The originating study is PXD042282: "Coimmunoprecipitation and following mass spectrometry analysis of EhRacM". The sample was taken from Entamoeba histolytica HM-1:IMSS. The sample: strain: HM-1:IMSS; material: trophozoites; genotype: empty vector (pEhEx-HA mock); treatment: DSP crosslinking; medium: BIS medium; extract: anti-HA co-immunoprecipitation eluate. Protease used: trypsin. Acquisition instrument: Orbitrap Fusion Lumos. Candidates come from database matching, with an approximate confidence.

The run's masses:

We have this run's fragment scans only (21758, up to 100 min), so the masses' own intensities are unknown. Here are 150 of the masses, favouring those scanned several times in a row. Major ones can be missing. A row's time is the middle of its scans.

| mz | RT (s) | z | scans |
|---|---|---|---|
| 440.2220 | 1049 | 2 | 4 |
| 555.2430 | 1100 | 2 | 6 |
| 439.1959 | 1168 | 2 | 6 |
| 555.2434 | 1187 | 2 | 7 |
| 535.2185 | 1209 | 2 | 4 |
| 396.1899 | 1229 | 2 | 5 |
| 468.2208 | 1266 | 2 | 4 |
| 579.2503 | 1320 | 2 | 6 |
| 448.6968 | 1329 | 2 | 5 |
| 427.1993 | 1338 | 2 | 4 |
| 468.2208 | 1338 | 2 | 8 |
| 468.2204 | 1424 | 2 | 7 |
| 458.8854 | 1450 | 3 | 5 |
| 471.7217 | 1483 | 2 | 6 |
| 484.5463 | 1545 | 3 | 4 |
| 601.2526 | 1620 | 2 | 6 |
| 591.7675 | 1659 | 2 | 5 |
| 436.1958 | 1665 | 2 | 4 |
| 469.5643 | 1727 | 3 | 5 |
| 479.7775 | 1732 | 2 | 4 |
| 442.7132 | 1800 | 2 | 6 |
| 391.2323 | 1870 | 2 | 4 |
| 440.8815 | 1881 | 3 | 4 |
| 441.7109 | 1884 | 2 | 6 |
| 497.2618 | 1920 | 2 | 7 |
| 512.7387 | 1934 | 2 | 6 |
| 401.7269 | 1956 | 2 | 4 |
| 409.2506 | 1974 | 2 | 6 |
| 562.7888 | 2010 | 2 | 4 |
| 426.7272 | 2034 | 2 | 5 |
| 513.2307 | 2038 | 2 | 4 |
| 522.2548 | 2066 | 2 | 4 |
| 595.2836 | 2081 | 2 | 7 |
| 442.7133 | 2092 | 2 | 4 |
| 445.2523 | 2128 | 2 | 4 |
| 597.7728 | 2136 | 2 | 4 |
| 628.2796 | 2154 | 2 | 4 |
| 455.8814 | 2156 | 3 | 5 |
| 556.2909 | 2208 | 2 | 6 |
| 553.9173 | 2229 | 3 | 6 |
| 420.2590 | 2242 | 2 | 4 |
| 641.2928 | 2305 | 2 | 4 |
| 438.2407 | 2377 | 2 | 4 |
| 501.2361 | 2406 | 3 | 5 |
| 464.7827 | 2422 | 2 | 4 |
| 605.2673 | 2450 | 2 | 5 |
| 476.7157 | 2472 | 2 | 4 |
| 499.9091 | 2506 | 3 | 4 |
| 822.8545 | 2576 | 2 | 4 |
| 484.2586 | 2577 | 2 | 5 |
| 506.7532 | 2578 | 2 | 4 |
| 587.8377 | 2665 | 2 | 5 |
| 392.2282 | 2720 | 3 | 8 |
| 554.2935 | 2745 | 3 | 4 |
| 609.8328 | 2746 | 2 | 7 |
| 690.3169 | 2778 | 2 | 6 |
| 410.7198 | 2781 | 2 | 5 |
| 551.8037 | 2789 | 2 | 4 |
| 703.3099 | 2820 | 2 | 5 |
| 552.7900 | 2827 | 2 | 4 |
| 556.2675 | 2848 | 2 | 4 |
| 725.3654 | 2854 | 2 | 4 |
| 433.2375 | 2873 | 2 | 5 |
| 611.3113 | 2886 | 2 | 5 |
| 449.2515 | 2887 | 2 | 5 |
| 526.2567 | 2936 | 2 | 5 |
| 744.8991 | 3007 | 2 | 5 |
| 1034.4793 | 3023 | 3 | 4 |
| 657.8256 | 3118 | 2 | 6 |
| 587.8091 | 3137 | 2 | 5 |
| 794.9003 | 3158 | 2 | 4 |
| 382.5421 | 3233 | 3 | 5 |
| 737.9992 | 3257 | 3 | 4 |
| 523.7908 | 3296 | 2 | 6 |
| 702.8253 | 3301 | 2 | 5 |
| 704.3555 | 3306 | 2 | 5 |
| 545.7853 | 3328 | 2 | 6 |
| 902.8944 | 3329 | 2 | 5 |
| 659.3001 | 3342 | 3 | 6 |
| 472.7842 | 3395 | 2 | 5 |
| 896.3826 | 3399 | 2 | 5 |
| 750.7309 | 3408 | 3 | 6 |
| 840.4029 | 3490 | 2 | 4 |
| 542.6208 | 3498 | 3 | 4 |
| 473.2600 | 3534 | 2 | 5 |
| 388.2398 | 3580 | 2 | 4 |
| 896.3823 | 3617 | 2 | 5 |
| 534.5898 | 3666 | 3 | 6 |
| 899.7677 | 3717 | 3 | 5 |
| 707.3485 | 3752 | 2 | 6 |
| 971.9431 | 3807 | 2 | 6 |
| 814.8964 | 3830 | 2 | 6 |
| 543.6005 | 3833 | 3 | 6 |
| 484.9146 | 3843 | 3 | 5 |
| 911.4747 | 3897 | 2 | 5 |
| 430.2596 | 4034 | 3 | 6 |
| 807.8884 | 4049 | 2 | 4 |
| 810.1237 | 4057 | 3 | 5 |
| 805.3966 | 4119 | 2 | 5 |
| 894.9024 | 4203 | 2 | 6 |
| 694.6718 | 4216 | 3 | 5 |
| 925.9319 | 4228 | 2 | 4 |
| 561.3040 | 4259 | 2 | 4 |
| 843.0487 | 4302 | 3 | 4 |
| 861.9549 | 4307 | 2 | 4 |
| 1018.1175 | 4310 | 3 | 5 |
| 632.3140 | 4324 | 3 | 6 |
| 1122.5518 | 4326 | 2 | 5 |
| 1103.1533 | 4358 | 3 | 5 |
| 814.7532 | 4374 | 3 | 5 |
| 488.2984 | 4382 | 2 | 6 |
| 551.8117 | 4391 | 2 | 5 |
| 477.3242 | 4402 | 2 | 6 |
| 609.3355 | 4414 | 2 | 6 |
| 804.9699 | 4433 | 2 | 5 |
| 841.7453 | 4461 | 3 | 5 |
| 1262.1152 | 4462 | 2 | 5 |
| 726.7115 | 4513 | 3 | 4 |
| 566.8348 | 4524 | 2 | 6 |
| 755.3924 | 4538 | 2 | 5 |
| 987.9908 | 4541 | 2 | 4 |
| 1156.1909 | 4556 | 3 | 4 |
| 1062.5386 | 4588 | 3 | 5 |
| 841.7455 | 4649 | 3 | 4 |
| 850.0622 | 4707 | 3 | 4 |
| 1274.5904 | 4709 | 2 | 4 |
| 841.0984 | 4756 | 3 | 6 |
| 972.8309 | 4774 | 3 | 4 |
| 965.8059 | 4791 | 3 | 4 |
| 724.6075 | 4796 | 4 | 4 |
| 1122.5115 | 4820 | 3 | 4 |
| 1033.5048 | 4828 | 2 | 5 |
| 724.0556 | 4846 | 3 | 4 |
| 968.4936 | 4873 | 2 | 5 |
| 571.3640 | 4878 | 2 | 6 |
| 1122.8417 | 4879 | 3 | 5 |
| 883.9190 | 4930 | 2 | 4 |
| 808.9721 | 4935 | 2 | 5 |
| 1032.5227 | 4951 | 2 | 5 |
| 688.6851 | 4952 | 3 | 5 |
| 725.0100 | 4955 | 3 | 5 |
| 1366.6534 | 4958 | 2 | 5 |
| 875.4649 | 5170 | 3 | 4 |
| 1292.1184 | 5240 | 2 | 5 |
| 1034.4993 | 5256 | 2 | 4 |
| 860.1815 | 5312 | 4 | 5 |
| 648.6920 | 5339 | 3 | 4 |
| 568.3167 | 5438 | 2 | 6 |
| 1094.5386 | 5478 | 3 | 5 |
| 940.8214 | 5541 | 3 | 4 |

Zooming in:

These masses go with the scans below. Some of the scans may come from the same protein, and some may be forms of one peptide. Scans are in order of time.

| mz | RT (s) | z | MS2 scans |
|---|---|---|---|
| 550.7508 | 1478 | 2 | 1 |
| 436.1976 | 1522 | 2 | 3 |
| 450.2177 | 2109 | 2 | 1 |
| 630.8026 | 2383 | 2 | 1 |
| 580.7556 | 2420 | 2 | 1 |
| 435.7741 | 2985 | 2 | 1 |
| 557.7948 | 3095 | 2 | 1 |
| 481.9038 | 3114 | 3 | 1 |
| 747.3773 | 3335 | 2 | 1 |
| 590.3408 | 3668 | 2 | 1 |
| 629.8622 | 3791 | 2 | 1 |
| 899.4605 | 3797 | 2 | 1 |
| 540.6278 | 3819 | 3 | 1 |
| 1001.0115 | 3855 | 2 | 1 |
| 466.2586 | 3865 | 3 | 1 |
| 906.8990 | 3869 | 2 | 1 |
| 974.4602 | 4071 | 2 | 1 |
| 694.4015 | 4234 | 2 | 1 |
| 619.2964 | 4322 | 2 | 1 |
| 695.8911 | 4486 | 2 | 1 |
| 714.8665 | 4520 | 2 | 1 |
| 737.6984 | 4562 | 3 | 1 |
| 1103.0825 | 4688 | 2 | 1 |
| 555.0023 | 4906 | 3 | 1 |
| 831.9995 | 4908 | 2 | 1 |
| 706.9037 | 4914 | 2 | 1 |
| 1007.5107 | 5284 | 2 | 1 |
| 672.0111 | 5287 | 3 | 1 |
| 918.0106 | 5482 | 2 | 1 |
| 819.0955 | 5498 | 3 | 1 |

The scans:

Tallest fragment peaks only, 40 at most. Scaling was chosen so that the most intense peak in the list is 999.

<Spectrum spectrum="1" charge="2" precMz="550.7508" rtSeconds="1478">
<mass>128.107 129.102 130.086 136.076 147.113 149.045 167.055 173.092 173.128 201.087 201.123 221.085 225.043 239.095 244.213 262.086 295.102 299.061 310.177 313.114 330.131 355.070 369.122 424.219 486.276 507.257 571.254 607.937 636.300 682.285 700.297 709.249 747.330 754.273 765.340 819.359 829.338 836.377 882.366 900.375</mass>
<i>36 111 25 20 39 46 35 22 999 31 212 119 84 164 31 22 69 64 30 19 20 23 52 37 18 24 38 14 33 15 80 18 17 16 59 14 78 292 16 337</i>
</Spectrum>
Annotation: 147.11 y1 +K, 310.18 y2 +Y, 424.22 y3 +N, 571.25 y4 +M(+15.99), 700.30 y5 +E, 829.34 y6 +E, 900.38 y7 +A, 201.12 b2 +TV, 129.10 y1-H2O, 130.09 y1-NH3, 507.26 y4-CH4SO, 636.30 y5-CH4SO, 682.29 y5-H2O, 765.34 y6-CH4SO, 836.38 y7-CH4SO, 882.37 y7-H2O, 173.13 a2, 173.09 AE-CO internal, 201.09 AE internal, 262.09 M(+15.99)N internal, 330.13 AEE internal, 136.08 imm Y
Peptide call: TVAEEM(+15.99)NYK 0.99

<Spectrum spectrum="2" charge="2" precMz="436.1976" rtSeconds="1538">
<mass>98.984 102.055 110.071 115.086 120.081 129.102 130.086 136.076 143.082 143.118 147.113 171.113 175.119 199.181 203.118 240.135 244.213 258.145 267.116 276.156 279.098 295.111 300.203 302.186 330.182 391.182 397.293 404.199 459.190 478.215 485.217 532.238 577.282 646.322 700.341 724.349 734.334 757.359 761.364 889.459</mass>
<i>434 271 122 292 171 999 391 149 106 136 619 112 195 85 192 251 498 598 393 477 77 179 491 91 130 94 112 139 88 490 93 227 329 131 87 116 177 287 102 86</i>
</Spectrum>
Annotation: 147.11 y1 +K, 276.16 y2 +E, 391.18 y3 +D, 478.22 y4 +S, 577.28 y5 +V, 724.35 y6 +F, 295.11 b2 +M(+15.99)F, 129.10 y1-H2O, 130.09 y1-NH3, 258.15 y2-H2O, 330.18 b3-CH4SO, 532.24 b5-CH4SO, 267.12 a2, 404.20 prec-CH4SO^2+, 102.06 imm E, 120.08 imm F
Peptide call: M(+15.99)FVSDEK 0.99

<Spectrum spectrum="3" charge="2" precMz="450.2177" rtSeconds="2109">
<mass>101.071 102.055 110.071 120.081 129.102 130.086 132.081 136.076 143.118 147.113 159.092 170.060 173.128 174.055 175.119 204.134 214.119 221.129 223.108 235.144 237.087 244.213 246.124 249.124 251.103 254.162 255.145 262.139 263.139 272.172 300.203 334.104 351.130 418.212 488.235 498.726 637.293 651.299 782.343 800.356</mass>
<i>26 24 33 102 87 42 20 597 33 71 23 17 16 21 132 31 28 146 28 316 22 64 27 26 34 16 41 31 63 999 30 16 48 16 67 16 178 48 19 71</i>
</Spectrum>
Annotation: 175.12 y1 +R, 272.17 y2 +P, 637.29 y5 +SYD, 800.36 y6 +Y, 263.14 b2 +VY, 254.16 y2-H2O, 255.15 y2-NH3, 782.34 y6-H2O, 235.14 a2, 223.11 YS-CO internal, 251.10 YS internal, 136.08 imm Y
Peptide call: VYSYDPR 0.99

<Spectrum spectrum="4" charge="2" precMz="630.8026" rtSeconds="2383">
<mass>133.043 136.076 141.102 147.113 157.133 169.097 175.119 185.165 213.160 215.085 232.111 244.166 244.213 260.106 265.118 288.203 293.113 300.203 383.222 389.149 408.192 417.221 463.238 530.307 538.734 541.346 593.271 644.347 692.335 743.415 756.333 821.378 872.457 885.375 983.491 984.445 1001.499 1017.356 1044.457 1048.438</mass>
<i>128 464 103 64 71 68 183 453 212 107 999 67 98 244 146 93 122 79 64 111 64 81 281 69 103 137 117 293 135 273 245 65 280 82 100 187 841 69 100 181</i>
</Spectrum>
Annotation: 175.12 y1 +R, 417.22 y3 +NQ, 530.31 y4 +L, 644.35 y5 +N, 743.42 y6 +V, 872.46 y7 +E, 1001.50 y8 +E, 260.11 b2 +C(+57.02)V, 389.15 b3 +E, 983.49 y8-H2O, 133.04 a1, 232.11 a2
Peptide call: C(+57.02)VEEVNLNQR 0.99

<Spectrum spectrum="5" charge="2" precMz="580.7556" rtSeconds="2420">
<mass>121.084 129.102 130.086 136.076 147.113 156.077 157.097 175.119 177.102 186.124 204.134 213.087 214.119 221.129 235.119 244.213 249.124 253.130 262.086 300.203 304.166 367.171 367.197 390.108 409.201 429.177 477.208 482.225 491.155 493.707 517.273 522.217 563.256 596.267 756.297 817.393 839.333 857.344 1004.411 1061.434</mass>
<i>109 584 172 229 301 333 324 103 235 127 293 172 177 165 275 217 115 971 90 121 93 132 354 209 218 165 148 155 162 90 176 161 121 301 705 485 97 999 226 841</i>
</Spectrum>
Annotation: 147.11 y1 +K, 204.13 y2 +G, 367.20 y3 +Y, 482.23 y4 +D, 596.27 y5 +N, 756.30 y6 +C(+57.02), 857.34 y7 +T, 429.18 y7^2+, 1004.41 y8 +F, 1061.43 y9 +G, 157.10 b2 +VG, 304.17 b3 +F, 130.09 y1-NH3, 186.12 y2-H2O, 839.33 y7-H2O, 493.71 y8-H2O^2+, 522.22 y9-H2O^2+, 129.10 a2, 221.13 FT-CO internal, 249.12 FT internal, 262.09 TC(+57.02) internal, 390.11 C(+57.02)ND internal, 491.16 TC(+57.02)ND internal, 136.08 imm Y
Peptide call: VGFTC(+57.02)NDYGK 0.99

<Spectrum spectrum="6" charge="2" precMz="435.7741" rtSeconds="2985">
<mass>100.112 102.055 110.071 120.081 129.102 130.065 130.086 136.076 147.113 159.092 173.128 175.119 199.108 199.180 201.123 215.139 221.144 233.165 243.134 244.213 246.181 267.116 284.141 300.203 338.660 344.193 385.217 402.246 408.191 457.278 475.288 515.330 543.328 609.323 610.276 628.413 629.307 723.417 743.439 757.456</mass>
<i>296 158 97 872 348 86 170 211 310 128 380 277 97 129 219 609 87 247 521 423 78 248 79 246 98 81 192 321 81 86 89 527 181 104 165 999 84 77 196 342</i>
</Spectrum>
Annotation: 175.12 y1 +R, 402.25 y3 +VQ, 515.33 y4 +I, 628.41 y5 +I, 757.46 y6 +E, 243.13 b2 +LE, 385.22 y3-NH3, 215.14 a2, 102.06 imm E
Peptide call: LEIIVQR 0.99

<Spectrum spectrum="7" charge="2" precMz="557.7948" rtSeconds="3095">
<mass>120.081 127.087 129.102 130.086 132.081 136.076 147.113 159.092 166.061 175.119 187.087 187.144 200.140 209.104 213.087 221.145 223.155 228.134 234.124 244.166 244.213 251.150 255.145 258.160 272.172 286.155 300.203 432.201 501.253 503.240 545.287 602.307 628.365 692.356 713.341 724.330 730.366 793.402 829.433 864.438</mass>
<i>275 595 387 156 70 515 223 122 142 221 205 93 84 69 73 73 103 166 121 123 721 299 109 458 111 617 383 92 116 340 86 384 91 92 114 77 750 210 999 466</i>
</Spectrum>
Annotation: 175.12 y1 +R, 272.17 y2 +P, 432.20 y3 +C(+57.02), 503.24 y4 +A, 602.31 y5 +V, 730.37 y6 +Q, 829.43 y7 +V, 286.16 b2 +VW, 255.15 y2-NH3, 713.34 y6-NH3, 258.16 a2, 200.14 VQ-CO internal, 228.13 VQ internal, 159.09 imm W
Peptide call: VWVQVAC(+57.02)PR 0.99

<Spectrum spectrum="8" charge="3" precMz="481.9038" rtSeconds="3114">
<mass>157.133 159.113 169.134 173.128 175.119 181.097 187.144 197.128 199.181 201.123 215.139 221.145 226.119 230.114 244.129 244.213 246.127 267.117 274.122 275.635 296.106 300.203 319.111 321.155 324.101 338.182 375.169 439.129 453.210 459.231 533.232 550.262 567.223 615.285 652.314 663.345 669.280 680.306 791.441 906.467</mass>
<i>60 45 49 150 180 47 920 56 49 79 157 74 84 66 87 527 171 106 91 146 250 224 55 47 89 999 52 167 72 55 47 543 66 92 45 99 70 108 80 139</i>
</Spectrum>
Annotation: 175.12 y1 +R, 338.18 y2 +Y, 453.21 y3 +D, 550.26 y4 +P, 275.64 y4^2+, 663.35 y5 +I, 791.44 y6 +K, 906.47 y7 +D, 615.29 y9^2+ +C(+57.02)Y, 215.14 b2 +TL, 375.17 b3 +C(+57.02), 321.16 y2-NH3, 533.23 y4-NH3, 197.13 b2-H2O, 187.14 a2, 244.13 DK internal, 246.13 LC(+57.02)-CO internal, 274.12 LC(+57.02) internal, 296.11 C(+57.02)Y-CO internal, 324.10 C(+57.02)Y internal, 439.13 C(+57.02)YD internal, 567.22 C(+57.02)YDK internal
Peptide call: TLC(+57.02)YDKIPDYR 0.99

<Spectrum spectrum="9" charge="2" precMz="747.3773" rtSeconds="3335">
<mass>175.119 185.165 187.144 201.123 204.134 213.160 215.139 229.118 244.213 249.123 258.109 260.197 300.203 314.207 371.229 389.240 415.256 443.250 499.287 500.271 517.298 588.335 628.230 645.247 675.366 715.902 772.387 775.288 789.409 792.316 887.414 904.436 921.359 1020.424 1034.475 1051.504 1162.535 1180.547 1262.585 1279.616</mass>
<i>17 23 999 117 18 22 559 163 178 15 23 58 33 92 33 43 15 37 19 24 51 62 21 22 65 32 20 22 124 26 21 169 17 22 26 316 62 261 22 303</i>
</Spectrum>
Annotation: 260.20 y2 +IK, 389.24 y3 +E, 517.30 y4 +Q, 588.34 y5 +A, 675.37 y6 +S, 789.41 y7 +N, 904.44 y8 +D, 1051.50 y9 +F, 1180.55 y10 +E, 1279.62 y11 +V, 215.14 b2 +TI, 314.21 b3 +V, 443.25 b4 +E, 371.23 y3-H2O, 499.29 y4-H2O, 500.27 y4-NH3, 772.39 y7-NH3, 887.41 y8-NH3, 1034.48 y9-NH3, 1162.54 y10-H2O, 1262.59 y11-NH3, 187.14 a2, 415.26 a4, 185.17 IV-CO internal, 201.12 VE-CO internal, 213.16 IV internal, 229.12 VE internal, 258.11 QE internal
Peptide call: TIVEFDNSAQEIK 0.99

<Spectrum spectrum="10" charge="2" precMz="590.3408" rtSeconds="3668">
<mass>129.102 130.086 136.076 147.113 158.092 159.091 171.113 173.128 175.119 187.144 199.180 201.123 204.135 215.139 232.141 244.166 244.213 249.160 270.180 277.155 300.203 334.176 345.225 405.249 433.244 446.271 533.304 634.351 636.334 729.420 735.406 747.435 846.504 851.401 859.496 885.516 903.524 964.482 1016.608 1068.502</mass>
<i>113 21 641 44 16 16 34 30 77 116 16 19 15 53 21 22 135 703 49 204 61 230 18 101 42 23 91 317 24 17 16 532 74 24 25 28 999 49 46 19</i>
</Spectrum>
Annotation: 175.12 y1 +R, 232.14 y2 +G, 345.23 y3 +L, 446.27 y4 +T, 533.30 y5 +S, 634.35 y6 +T, 747.44 y7 +I, 846.50 y8 +V, 903.52 y9 +G, 1016.61 y10 +I, 277.16 b2 +YI, 334.18 b3 +G, 433.24 b4 +V, 158.09 y1-NH3, 729.42 y7-H2O, 885.52 y9-H2O, 249.16 a2, 405.25 a4, 171.11 IG internal, 187.14 IT-CO internal, 215.14 IT internal, 270.18 IGV internal, 136.08 imm Y
Peptide call: YIGVITSTLGR 0.99

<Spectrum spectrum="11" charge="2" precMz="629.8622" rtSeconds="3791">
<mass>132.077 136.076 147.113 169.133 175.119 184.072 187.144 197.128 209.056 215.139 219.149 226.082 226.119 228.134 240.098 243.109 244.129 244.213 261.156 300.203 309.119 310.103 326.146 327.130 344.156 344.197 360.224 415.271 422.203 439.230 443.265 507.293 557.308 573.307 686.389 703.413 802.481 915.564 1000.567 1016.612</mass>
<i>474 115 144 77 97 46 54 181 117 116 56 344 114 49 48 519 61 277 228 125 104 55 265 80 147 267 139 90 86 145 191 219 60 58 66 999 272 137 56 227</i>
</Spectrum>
Annotation: 147.11 y1 +K, 261.16 y2 +N, 360.22 y3 +V, 507.29 y4 +F, 703.41 y6 +PV, 802.48 y7 +V, 915.56 y8 +L, 1016.61 y9 +T, 243.11 b2 +NQ, 344.16 b3 +T, 244.13 y2-NH3, 686.39 y6-NH3, 226.08 b2-NH3, 326.15 b3-H2O, 327.13 b3-NH3, 439.23 b4-H2O, 169.13 VP-CO internal, 187.14 TL-CO internal, 197.13 VP internal, 215.14 TL internal, 344.20 PVF internal, 443.27 VPVF internal, 557.31 PVFVN internal
Peptide call: NQTLVPVFVNK 0.99

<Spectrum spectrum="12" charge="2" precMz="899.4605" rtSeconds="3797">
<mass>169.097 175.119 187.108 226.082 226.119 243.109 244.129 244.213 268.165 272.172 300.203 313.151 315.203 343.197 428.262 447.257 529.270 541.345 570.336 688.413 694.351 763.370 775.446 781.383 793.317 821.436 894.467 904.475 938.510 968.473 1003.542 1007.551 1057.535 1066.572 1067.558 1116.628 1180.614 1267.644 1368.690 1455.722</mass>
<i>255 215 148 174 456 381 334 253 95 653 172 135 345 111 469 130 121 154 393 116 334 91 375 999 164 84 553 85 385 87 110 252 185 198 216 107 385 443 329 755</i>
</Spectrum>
Annotation: 175.12 y1 +R, 272.17 y2 +P, 428.26 y4 +GV, 541.35 y5 +I, 688.41 y6 +F, 775.45 y7 +S, 938.51 y8 +Y, 1066.57 y9 +Q, 1180.61 y10 +N, 1267.64 y11 +S, 1368.69 y12 +T, 1455.72 y13 +S, 187.11 b2 +VS, 244.13 b3 +G, 343.20 b4 +V, 169.10 b2-H2O, 226.12 b3-H2O, 315.20 a4, 243.11 NQ internal
Peptide call: VSGVSTSNQYSFIGVPR 0.99

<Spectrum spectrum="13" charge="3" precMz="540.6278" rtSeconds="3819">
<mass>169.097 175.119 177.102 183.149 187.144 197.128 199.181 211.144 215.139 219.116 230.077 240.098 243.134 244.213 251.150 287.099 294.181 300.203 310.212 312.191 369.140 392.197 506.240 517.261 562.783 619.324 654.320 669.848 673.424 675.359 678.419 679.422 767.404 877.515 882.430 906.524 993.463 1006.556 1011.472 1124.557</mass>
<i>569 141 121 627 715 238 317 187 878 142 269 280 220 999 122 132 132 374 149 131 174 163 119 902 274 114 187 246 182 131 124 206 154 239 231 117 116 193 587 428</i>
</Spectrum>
Annotation: 517.26 y5, 654.32 y6 +H, 767.40 y7 +L, 882.43 y8 +D, 1011.47 y9 +E, 506.24 y9^2+, 1124.56 y10 +I, 562.78 y10^2+, 619.32 y11^2+ +L, 669.85 y12^2+ +T, 169.10 b2 +AP, 993.46 y9-H2O, 294.18 PIT-H2O internal, 312.19 PIT internal
Peptide call: APITLIEDLHPSGEK 0.99

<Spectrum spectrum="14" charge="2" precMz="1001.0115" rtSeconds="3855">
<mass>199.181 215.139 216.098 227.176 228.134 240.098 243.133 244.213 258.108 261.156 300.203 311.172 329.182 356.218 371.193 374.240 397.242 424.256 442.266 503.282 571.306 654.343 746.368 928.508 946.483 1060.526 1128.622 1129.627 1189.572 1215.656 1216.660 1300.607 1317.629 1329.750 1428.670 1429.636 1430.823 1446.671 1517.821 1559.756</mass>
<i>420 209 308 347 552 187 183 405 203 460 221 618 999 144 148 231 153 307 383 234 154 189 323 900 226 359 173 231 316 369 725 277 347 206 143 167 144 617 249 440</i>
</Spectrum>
Annotation: 261.16 y2 +NK, 374.24 y3 +I, 503.28 y4 +E, 746.37 y6 +NE, 946.48 y8 +SL, 1060.53 y9 +N, 1189.57 y10 +E, 1317.63 y11 +Q, 1446.67 y12 +E, 1559.76 y13 +L, 228.13 b2 +IN, 329.18 b3 +T, 442.27 b4 +L, 1300.61 y11-NH3, 1428.67 y12-H2O, 1429.64 y12-NH3, 311.17 b3-H2O, 424.26 b4-H2O, 199.18 LL-CO internal, 215.14 TL internal, 216.10 NT internal, 227.18 LL internal, 240.10 EQ-H2O internal, 243.13 LE internal, 258.11 EQ internal, 356.22 LLE internal, 371.19 LEQ internal
Peptide call: INTLLEQENSLNEEINK 0.99

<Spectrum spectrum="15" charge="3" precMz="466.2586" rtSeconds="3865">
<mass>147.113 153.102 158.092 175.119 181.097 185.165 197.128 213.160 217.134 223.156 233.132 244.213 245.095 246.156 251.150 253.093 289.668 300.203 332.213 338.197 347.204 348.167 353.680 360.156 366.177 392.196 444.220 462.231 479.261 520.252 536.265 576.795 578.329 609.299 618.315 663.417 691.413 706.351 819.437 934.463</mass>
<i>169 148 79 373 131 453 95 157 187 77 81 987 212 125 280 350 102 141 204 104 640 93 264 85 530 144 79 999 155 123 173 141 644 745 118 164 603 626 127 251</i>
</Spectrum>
Annotation: 175.12 y1 +R, 246.16 y2 +A, 347.20 y3 +T, 462.23 y4 +D, 609.30 y5 +F, 706.35 y6 +P, 353.68 y6^2+, 819.44 y7 +L, 934.46 y8 +D, 536.27 y9^2+ +H, 213.16 b2 +LV, 578.33 b5 +LHD, 289.67 b5^2+, 691.41 b6 +L, 158.09 y1-NH3, 444.22 y4-H2O, 185.17 a2, 663.42 a6, 223.16 LH-CO internal, 251.15 LH internal, 253.09 HD internal, 360.16 PFD internal, 366.18 LHD internal, 479.26 LHDL internal
Peptide call: LVLHDLPFDTAR 0.99

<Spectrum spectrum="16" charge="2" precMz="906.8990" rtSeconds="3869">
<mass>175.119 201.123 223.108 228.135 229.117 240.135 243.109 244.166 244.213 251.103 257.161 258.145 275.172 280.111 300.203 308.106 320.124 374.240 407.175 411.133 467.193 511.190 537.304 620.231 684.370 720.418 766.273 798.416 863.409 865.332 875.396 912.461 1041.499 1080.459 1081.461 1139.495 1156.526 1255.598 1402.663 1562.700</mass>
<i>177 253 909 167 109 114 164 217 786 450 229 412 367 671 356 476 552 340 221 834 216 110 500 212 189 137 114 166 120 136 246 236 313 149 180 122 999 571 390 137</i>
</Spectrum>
Annotation: 275.17 y2 +QK, 374.24 y3 +V, 537.30 y4 +Y, 684.37 y5 +F, 798.42 y6 +N, 912.46 y7 +N, 1041.50 y8 +E, 1156.53 y9 +D, 1255.60 y10 +V, 1402.66 y11 +F, 1562.70 y12 +C(+57.02), 251.10 b2 +SY, 411.13 b3 +C(+57.02), 257.16 y2-H2O, 258.15 y2-NH3, 1139.50 y9-NH3, 223.11 a2, 228.14 VQ internal, 280.11 C(+57.02)F-CO internal, 308.11 C(+57.02)F internal, 407.18 C(+57.02)FV internal
Peptide call: SYC(+57.02)FVDENNFYVQK 0.99

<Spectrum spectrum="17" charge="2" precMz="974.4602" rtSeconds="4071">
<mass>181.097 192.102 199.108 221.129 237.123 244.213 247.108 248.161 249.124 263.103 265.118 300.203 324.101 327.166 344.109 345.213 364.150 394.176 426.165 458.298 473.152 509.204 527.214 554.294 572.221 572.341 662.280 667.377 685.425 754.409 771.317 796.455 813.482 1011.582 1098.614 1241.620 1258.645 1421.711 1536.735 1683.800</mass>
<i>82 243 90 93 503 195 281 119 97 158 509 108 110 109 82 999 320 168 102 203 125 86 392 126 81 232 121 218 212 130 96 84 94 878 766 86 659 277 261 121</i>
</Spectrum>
Annotation: 248.16 y2 +TK, 345.21 y3 +P, 458.30 y4 +L, 572.34 y5 +N, 685.43 y6 +L, 813.48 y7 +Q, 1011.58 y9 +PT, 1098.61 y10 +S, 1258.65 y11 +C(+57.02), 1421.71 y12 +Y, 1536.74 y13 +D, 1683.80 y14 +F, 265.12 b2 +YT, 527.21 b4 +FD, 796.46 y7-NH3, 1241.62 y11-NH3, 247.11 b2-H2O, 394.18 b3-H2O, 509.20 b4-H2O, 237.12 a2, 181.10 PT-H2O internal, 199.11 PT internal, 221.13 TF-CO internal, 249.12 TF internal, 263.10 FD internal, 324.10 YC(+57.02) internal, 327.17 PTQ internal, 364.15 TFD internal, 426.17 FDY internal, 554.29 PTQLN internal, 667.38 PTQLNL internal
Peptide call: YTFDYC(+57.02)SPTQLNLPTK 0.99

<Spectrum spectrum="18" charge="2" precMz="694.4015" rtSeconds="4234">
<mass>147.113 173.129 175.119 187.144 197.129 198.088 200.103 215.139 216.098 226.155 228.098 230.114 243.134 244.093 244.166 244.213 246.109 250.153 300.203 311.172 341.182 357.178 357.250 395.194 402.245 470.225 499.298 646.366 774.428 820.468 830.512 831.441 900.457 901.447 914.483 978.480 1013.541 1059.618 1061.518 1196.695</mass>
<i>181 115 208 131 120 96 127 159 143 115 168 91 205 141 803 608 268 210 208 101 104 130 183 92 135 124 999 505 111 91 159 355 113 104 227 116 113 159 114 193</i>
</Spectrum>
Annotation: 147.11 y1 +K, 244.17 y2 +P, 357.25 y3 +L, 830.51 y7, 1059.62 y9 +TQ, 216.10 b2 +QS, 226.16 y2-H2O, 198.09 b2-H2O, 311.17 b3-H2O, 900.46 b8-H2O, 901.45 b8-NH3, 1013.54 b9-H2O
Peptide call: QSLTQFNVILPK 0.99
Apparently also in the isolation window: SGTLEINELM(+15.99)M(+15.99)GQFPGGIR (3+), giving 175.12 y1, 246.11 b3, 402.25 y4, 499.30 y5, 646.37 y6, 774.43 y7, 978.48 y9

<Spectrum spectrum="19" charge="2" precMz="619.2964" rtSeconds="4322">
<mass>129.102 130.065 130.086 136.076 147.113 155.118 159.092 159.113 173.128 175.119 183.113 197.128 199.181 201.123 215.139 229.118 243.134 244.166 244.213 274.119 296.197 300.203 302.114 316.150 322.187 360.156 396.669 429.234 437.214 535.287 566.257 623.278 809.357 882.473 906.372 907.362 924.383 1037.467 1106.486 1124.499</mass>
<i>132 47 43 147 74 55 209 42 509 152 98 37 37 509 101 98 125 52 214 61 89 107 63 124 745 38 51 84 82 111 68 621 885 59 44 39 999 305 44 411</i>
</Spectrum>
Annotation: 175.12 y1 +R, 322.19 y2 +F, 437.21 y3 +D, 566.26 y4 +E, 623.28 y5 +G, 809.36 y6 +W, 924.38 y7 +D, 1037.47 y8 +I, 1124.50 y9 +S, 201.12 b2 +LS, 429.23 b4 +ID, 396.67 y6-NH3^2+, 906.37 y7-H2O, 907.36 y7-NH3, 1106.49 y9-H2O, 183.11 b2-H2O, 296.20 b3-H2O, 173.13 a2, 229.12 ID internal, 274.12 DW-CO internal, 302.11 DW internal, 316.15 SID internal, 159.09 imm W
Peptide call: LSIDWGEDFR 0.99

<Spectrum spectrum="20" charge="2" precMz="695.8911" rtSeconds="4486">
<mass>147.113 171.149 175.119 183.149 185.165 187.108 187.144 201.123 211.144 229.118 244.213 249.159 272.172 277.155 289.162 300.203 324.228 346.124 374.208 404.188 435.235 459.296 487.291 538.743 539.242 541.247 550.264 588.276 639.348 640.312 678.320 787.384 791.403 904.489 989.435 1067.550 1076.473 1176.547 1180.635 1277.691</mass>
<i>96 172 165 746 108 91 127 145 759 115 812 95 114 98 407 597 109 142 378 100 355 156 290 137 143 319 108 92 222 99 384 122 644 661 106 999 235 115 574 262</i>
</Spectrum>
Annotation: 175.12 y1 +R, 272.17 y2 +P, 435.24 y3 +Y, 550.26 y4 +D, 678.32 y5 +Q, 791.40 y6 +L, 904.49 y7 +L, 1067.55 y8 +Y, 1180.64 y9 +L, 1277.69 y10 +P, 639.35 y10^2+, 211.14 b2 +IP, 324.23 b3 +L, 487.29 b4 +Y, 183.15 a2, 459.30 a4, 249.16 LY-CO internal, 277.16 LY internal, 374.21 PLY internal
Peptide call: IPLYLLQDYPR 0.99

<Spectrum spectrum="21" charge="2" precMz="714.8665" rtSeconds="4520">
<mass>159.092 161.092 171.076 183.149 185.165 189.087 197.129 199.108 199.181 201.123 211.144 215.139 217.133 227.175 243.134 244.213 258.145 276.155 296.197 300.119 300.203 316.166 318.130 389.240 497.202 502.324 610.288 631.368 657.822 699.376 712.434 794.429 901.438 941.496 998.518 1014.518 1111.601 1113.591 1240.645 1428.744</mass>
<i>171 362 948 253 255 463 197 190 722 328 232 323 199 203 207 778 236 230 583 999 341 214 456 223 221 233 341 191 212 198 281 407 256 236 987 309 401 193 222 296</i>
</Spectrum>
Annotation: 276.16 y2 +EK, 389.24 y3 +I, 502.32 y4 +L, 631.37 y5 +E, 794.43 y6 +Y, 941.50 y7 +F, 998.52 y8 +G, 1111.60 y9 +L, 1240.65 y10 +E, 189.09 b2 +ST, 318.13 b3 +E, 258.15 y2-H2O, 171.08 b2-H2O, 300.12 b3-H2O, 161.09 a2, 199.18 LI-CO internal, 215.14 EL-CO internal, 227.18 LI internal, 243.13 EL internal, 497.20 GFYE internal
Peptide call: STELGFYELIEK 0.99

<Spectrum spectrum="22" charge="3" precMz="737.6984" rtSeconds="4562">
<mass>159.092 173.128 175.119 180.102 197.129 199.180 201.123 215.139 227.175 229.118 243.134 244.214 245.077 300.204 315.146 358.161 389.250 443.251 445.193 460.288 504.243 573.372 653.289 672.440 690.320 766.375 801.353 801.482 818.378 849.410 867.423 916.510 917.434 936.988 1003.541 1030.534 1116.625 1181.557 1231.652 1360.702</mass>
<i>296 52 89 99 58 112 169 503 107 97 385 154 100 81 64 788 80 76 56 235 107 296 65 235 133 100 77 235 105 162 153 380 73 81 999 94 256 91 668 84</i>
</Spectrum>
Annotation: 504.24 y4, 690.32 y5 +W, 818.38 y6 +Q, 1030.53 y8 +IV, 245.08 b2 +ED, 653.29 b6, 766.38 b7 +L, 867.42 b8 +T, 1181.56 b10 +WQ, 801.35 y6-NH3, 849.41 b8-H2O, 159.09 imm W
Peptide call: EDHGTLLTWQIVQWNQDK 0.99

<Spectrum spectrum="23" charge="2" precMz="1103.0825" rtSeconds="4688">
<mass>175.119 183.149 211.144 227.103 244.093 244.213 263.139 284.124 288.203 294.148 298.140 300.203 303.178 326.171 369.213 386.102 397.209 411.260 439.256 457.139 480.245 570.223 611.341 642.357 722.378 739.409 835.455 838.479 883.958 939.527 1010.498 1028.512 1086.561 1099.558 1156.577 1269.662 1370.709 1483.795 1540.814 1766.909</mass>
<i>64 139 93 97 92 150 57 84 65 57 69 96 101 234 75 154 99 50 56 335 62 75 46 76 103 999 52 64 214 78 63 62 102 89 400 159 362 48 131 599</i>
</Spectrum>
Annotation: 175.12 y1 +R, 303.18 y2 +Q, 642.36 y5 +PLE, 739.41 y6 +P, 838.48 y7 +V, 939.53 y8 +T, 1099.56 y9 +C(+57.02), 1156.58 y10 +G, 1269.66 y11 +L, 1370.71 y12 +T, 1483.80 y13 +I, 1540.81 y14 +G, 1766.91 y16 +PE, 883.96 y16^2+, 326.17 b3 +IDP, 439.26 b4 +L, 722.38 b7 +PEG, 835.46 b8 +I, 411.26 a4, 183.15 PL-CO internal, 211.14 PL internal, 227.10 PE internal, 284.12 PEG internal, 397.21 LPEG internal, 611.34 PEGITL internal
Peptide call: IDPLPEGITLGC(+57.02)TVPPLEQR 0.99

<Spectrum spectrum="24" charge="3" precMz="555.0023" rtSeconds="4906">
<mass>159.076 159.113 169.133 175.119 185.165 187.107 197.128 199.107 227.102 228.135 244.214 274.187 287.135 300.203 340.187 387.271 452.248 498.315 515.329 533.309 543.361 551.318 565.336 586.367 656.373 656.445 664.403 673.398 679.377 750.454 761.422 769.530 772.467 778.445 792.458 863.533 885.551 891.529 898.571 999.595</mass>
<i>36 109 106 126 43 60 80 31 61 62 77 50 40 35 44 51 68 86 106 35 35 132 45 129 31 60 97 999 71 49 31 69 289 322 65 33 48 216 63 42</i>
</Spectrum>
Annotation: 175.12 y1 +R, 274.19 y2 +V, 387.27 y3 +L, 515.33 y4 +Q, 586.37 y5 +A, 673.40 y6 +S, 772.47 y7 +V, 885.55 y8 +L, 999.60 y9 +N, 197.13 b2 +VP, 452.25 b5 +PGT, 551.32 b6 +V, 664.40 b7 +L, 778.45 b8 +N, 891.53 b9 +L, 656.37 y6-NH3, 533.31 b6-H2O, 761.42 b8-NH3, 169.13 a2, 750.45 a8, 863.53 a9, 159.08 GT internal, 159.11 VS-CO internal, 187.11 VS internal, 228.14 LN internal, 287.14 SAQ internal, 565.34 PPGTVL internal
Peptide call: VPPGTVLNLVSAQLVR 0.99

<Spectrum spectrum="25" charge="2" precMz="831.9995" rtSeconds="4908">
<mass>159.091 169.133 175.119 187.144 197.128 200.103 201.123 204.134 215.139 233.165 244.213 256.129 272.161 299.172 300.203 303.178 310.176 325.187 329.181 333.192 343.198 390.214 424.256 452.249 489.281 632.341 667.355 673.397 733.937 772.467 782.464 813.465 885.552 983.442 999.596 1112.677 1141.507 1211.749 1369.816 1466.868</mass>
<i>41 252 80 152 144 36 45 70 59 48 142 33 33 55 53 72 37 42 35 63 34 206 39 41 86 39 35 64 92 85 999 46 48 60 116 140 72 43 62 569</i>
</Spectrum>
Same neutral mass as scan 24, at another charge and at about the same time. Recurring here: that scan's b2, b5, y1, y6, y7, y8 and y9.
Annotation: 175.12 y1 +R, 673.40 y6, 772.47 y7 +V, 885.55 y8 +L, 999.60 y9 +N, 1112.68 y10 +L, 1211.75 y11 +V, 1369.82 y13 +GT, 1466.87 y14 +P, 733.94 y14^2+, 782.46 y15^2+ +P, 197.13 b2 +VP, 452.25 b5 +PGT, 333.19 b4-H2O, 169.13 a2, 424.26 a5, 200.10 AQ internal, 201.12 TV internal, 256.13 PGT internal
Peptide call: VPPGTVLNLVSAQLVR 0.99

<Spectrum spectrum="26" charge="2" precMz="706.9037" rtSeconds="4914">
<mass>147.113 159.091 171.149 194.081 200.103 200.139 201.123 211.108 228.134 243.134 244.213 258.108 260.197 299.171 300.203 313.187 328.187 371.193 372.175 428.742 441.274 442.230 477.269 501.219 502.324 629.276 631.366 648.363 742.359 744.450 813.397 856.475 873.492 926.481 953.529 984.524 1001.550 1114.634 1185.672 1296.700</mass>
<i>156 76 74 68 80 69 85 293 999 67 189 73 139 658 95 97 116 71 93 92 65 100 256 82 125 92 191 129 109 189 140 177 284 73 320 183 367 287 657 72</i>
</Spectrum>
Annotation: 147.11 y1 +K, 260.20 y2 +I, 502.32 y4 +EI, 631.37 y5 +E, 744.45 y6 +I, 873.49 y7 +E, 1001.55 y8 +Q, 1114.63 y9 +L, 1185.67 y10 +A, 228.13 b2 +VQ, 299.17 b3 +A, 984.52 y8-NH3, 1296.70 y11-NH3, 648.36 y11-H2O^2+, 211.11 b2-NH3, 200.14 a2, 200.10 QA internal, 243.13 EI internal, 258.11 QE internal, 313.19 QAL internal, 371.19 LQE internal, 372.18 EIE internal, 442.23 ALQE internal, 501.22 EIEE internal
Peptide call: VQALQEIEEIIK 0.99

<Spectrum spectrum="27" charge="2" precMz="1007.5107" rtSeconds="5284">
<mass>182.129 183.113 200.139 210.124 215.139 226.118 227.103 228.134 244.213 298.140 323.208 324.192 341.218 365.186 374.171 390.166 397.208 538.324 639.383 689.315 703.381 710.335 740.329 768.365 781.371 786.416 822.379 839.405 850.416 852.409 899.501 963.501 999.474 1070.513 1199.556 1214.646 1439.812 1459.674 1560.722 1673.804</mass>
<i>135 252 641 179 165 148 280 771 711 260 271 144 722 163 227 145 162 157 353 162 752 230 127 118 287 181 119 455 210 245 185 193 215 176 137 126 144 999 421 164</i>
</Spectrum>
Annotation: 710.34 y6, 781.37 y7 +A, 852.41 y8 +A, 999.47 y9 +F, 1070.51 y10 +A, 1199.56 y11 +E, 1459.67 y13 +PY, 1560.72 y14 +T, 1673.80 y15 +I, 228.13 b2 +QV, 341.22 b3 +L, 210.12 b2-H2O, 323.21 b3-H2O, 324.19 b3-NH3, 538.32 b5-NH3, 200.14 a2, 215.14 IT internal, 390.17 PYE internal
Peptide call: QVLITPYEAFAAFDDSVK 0.99

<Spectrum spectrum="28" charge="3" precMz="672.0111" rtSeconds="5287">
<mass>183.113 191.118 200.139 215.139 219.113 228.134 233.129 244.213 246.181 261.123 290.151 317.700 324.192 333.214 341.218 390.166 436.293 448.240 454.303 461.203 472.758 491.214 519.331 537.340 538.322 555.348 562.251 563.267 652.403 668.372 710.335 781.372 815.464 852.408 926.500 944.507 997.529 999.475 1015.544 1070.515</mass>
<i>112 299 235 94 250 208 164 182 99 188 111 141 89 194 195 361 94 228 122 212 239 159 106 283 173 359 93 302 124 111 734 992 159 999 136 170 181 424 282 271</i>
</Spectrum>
Same neutral mass as scan 27, at another charge and at about the same time. The peaks in common include that scan's b2, b3, y6, y7, y8, y9 and y10.
Annotation: 246.18 y2 +VK, 333.21 y3 +S, 448.24 y4 +D, 563.27 y5 +D, 710.34 y6 +F, 781.37 y7 +A, 852.41 y8 +A, 999.48 y9 +F, 1070.52 y10 +A, 228.13 b2 +QV, 341.22 b3 +L, 454.30 b4 +I, 555.35 b5 +T, 652.40 b6 +P, 815.46 b7 +Y, 944.51 b8 +E, 1015.54 b9 +A, 324.19 b3-NH3, 436.29 b4-H2O, 537.34 b5-H2O, 538.32 b5-NH3, 926.50 b8-H2O, 997.53 b9-H2O, 200.14 a2, 191.12 AF-CO internal, 215.14 IT internal, 219.11 AF internal, 233.13 PY-CO internal, 261.12 PY internal, 290.15 AFA internal, 390.17 PYE internal, 461.20 PYEA internal, 491.21 TPYE internal
Peptide call: QVLITPYEAFAAFDDSVK 0.99

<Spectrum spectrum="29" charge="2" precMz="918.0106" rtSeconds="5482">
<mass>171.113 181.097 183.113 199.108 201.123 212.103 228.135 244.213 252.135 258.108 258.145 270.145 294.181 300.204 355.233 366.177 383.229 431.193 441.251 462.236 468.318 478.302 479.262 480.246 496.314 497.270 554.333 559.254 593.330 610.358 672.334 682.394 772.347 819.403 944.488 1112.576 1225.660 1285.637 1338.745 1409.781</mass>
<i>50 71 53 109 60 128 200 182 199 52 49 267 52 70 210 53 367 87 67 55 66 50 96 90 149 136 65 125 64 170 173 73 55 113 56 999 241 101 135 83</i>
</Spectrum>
Annotation: 294.18 y2 +FK, 441.25 y3 +F, 554.33 y4 +I, 682.39 y5 +Q, 944.49 y7 +FD, 1112.58 y9 +PA, 1225.66 y10 +I, 1338.75 y11 +I, 1409.78 y12 +A, 228.14 b2 +IN, 497.27 b5 +PTA, 610.36 b6 +I, 479.26 b5-H2O, 480.25 b5-NH3, 593.33 b6-NH3, 171.11 PT-CO internal, 181.10 PT-H2O internal, 199.11 PT internal, 212.10 NP internal, 252.14 PTA-H2O internal, 270.15 PTA internal, 383.23 PTAI internal, 431.19 PAFD internal, 496.31 PTAII internal, 559.25 PAFDQ internal, 672.33 PAFDQI internal
Peptide call: INPTAIIPAFDQIFFK 0.99

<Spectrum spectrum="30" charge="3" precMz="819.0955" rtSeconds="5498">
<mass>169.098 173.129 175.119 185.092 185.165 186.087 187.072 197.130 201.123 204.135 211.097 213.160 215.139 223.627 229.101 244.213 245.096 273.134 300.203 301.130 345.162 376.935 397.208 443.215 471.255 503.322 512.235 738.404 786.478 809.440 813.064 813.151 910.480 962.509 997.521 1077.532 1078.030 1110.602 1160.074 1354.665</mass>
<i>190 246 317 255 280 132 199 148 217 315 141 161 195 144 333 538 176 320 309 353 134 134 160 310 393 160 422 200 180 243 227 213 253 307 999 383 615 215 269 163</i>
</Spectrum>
Annotation: 397.21 y3 +SYK, 512.24 y4 +D, 738.40 y6 +IL, 809.44 y7 +A, 910.48 y8 +T, 997.52 y9 +S, 1110.60 y10 +I, 1354.67 y12 +DE, 471.26 b4
Peptide call: NN(+0.98)KIPVVTYADEISTAILDSYK 0.60 or N(+0.98)NKIPVVTYADEISTAILDSYK 0.30

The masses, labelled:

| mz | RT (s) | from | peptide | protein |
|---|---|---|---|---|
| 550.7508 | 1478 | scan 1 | TVAEEM(+15.99)NYK | Acyl-CoA synthetase, putative (C4LS98) |
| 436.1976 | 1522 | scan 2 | M(+15.99)FVSDEK | Acyl-CoA synthetase, putative (C4LS98) |
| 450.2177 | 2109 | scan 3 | VYSYDPR | 2-(3-amino-3-carboxypropyl)histidine synthase subunit 1 (C4LWV1) |
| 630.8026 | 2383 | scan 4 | C(+57.02)VEEVNLNQR | Uncharacterized protein (C4M5S0) |
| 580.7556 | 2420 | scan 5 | VGFTC(+57.02)NDYGK | Uncharacterized protein (C4M5S0) |
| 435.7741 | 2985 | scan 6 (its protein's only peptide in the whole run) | LEIIVQR | Phosphotransferase (A0A8U0WP47) (rests on one peptide) |
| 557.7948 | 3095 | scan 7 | VWVQVAC(+57.02)PR | 2-(3-amino-3-carboxypropyl)histidine synthase subunit 1 (C4LWV1) |
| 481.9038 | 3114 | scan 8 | TLC(+57.02)YDKIPDYR | Uncharacterized protein (C4M5S0) |
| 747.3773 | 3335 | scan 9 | TIVEFDNSAQEIK | Uncharacterized protein (C4M5S0) |
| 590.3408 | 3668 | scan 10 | YIGVITSTLGR | 2-(3-amino-3-carboxypropyl)histidine synthase subunit 1 (C4LWV1) |
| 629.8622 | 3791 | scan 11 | NQTLVPVFVNK | 2-(3-amino-3-carboxypropyl)histidine synthase subunit 1 (C4LWV1) |
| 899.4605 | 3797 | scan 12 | VSGVSTSNQYSFIGVPR | Uncharacterized protein (C4M5S0) |
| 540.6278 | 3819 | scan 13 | APITLIEDLHPSGEK | Acyl-CoA synthetase, putative (C4LS98) |
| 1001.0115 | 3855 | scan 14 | INTLLEQENSLNEEINK | Uncharacterized protein (C4LXH4) |
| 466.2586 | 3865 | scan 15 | LVLHDLPFDTAR | Acyl-CoA synthetase, putative (C4LS98) |
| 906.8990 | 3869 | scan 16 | SYC(+57.02)FVDENNFYVQK | Uncharacterized protein (C4M5S0) |
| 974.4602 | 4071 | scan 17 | YTFDYC(+57.02)SPTQLNLPTK | Uncharacterized protein (C4M5S0) |
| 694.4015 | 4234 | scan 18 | QSLTQFNVILPK | 2-(3-amino-3-carboxypropyl)histidine synthase subunit 1 (C4LWV1) |
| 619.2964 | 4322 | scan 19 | LSIDWGEDFR | 2-(3-amino-3-carboxypropyl)histidine synthase subunit 1 (C4LWV1) |
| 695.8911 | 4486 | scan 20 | IPLYLLQDYPR | Acyl-CoA synthetase, putative (C4LS98) |
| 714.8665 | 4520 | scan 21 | STELGFYELIEK | Acyl-CoA synthetase, putative (C4LS98) |
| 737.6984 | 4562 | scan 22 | EDHGTLLTWQIVQWNQDK | Uncharacterized protein (C4M5S0) |
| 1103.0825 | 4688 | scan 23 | IDPLPEGITLGC(+57.02)TVPPLEQR | 2-(3-amino-3-carboxypropyl)histidine synthase subunit 1 (C4LWV1) |
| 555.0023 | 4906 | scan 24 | VPPGTVLNLVSAQLVR | Uncharacterized protein (C4M5S0) |
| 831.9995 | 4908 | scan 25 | VPPGTVLNLVSAQLVR | Uncharacterized protein (C4M5S0) |
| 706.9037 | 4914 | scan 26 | VQALQEIEEIIK | Uncharacterized protein (C4LXH4) |
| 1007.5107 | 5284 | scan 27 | QVLITPYEAFAAFDDSVK | 2-(3-amino-3-carboxypropyl)histidine synthase subunit 1 (C4LWV1) |
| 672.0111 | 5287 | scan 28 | QVLITPYEAFAAFDDSVK | 2-(3-amino-3-carboxypropyl)histidine synthase subunit 1 (C4LWV1) |
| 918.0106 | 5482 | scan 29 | INPTAIIPAFDQIFFK | Acyl-CoA synthetase, putative (C4LS98) |
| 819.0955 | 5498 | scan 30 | NN(+0.98)KIPVVTYADEISTAILDSYK (uncertain) | 2-(3-amino-3-carboxypropyl)histidine synthase subunit 1 (C4LWV1) |

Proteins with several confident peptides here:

- Scans 1, 2, 13, 15, 20, 21 and 29: 7 peptides of Acyl-CoA synthetase, putative (EHI_153060, C4LS98). These scans cover residues 145-151, 161-196, 246-256, 352-367 and 606-617 of its 645 residues.
- Scans 3, 7, 10, 11, 18, 19, 23, 27, 28 and 30: 9 peptides of 2-(3-amino-3-carboxypropyl)histidine synthase subunit 1 (EHI_199050, C4LWV1). These scans cover residues 139-170, 196-213, 232-242, 259-280 and 284-320 of its 344 residues.
- Scans 4, 5, 8, 9, 12, 16, 17, 22, 24 and 25: 9 peptides of Uncharacterized protein (EHI_070680, C4M5S0). These scans cover residues 45-55, 65-78, 112-128, 265-295, 349-364, 397-412 and 459-478 of its 497 residues.
- Scans 14 and 26: 2 peptides of Uncharacterized protein (EHI_131060, C4LXH4). These scans cover residues 139-155 and 430-441 of its 540 residues.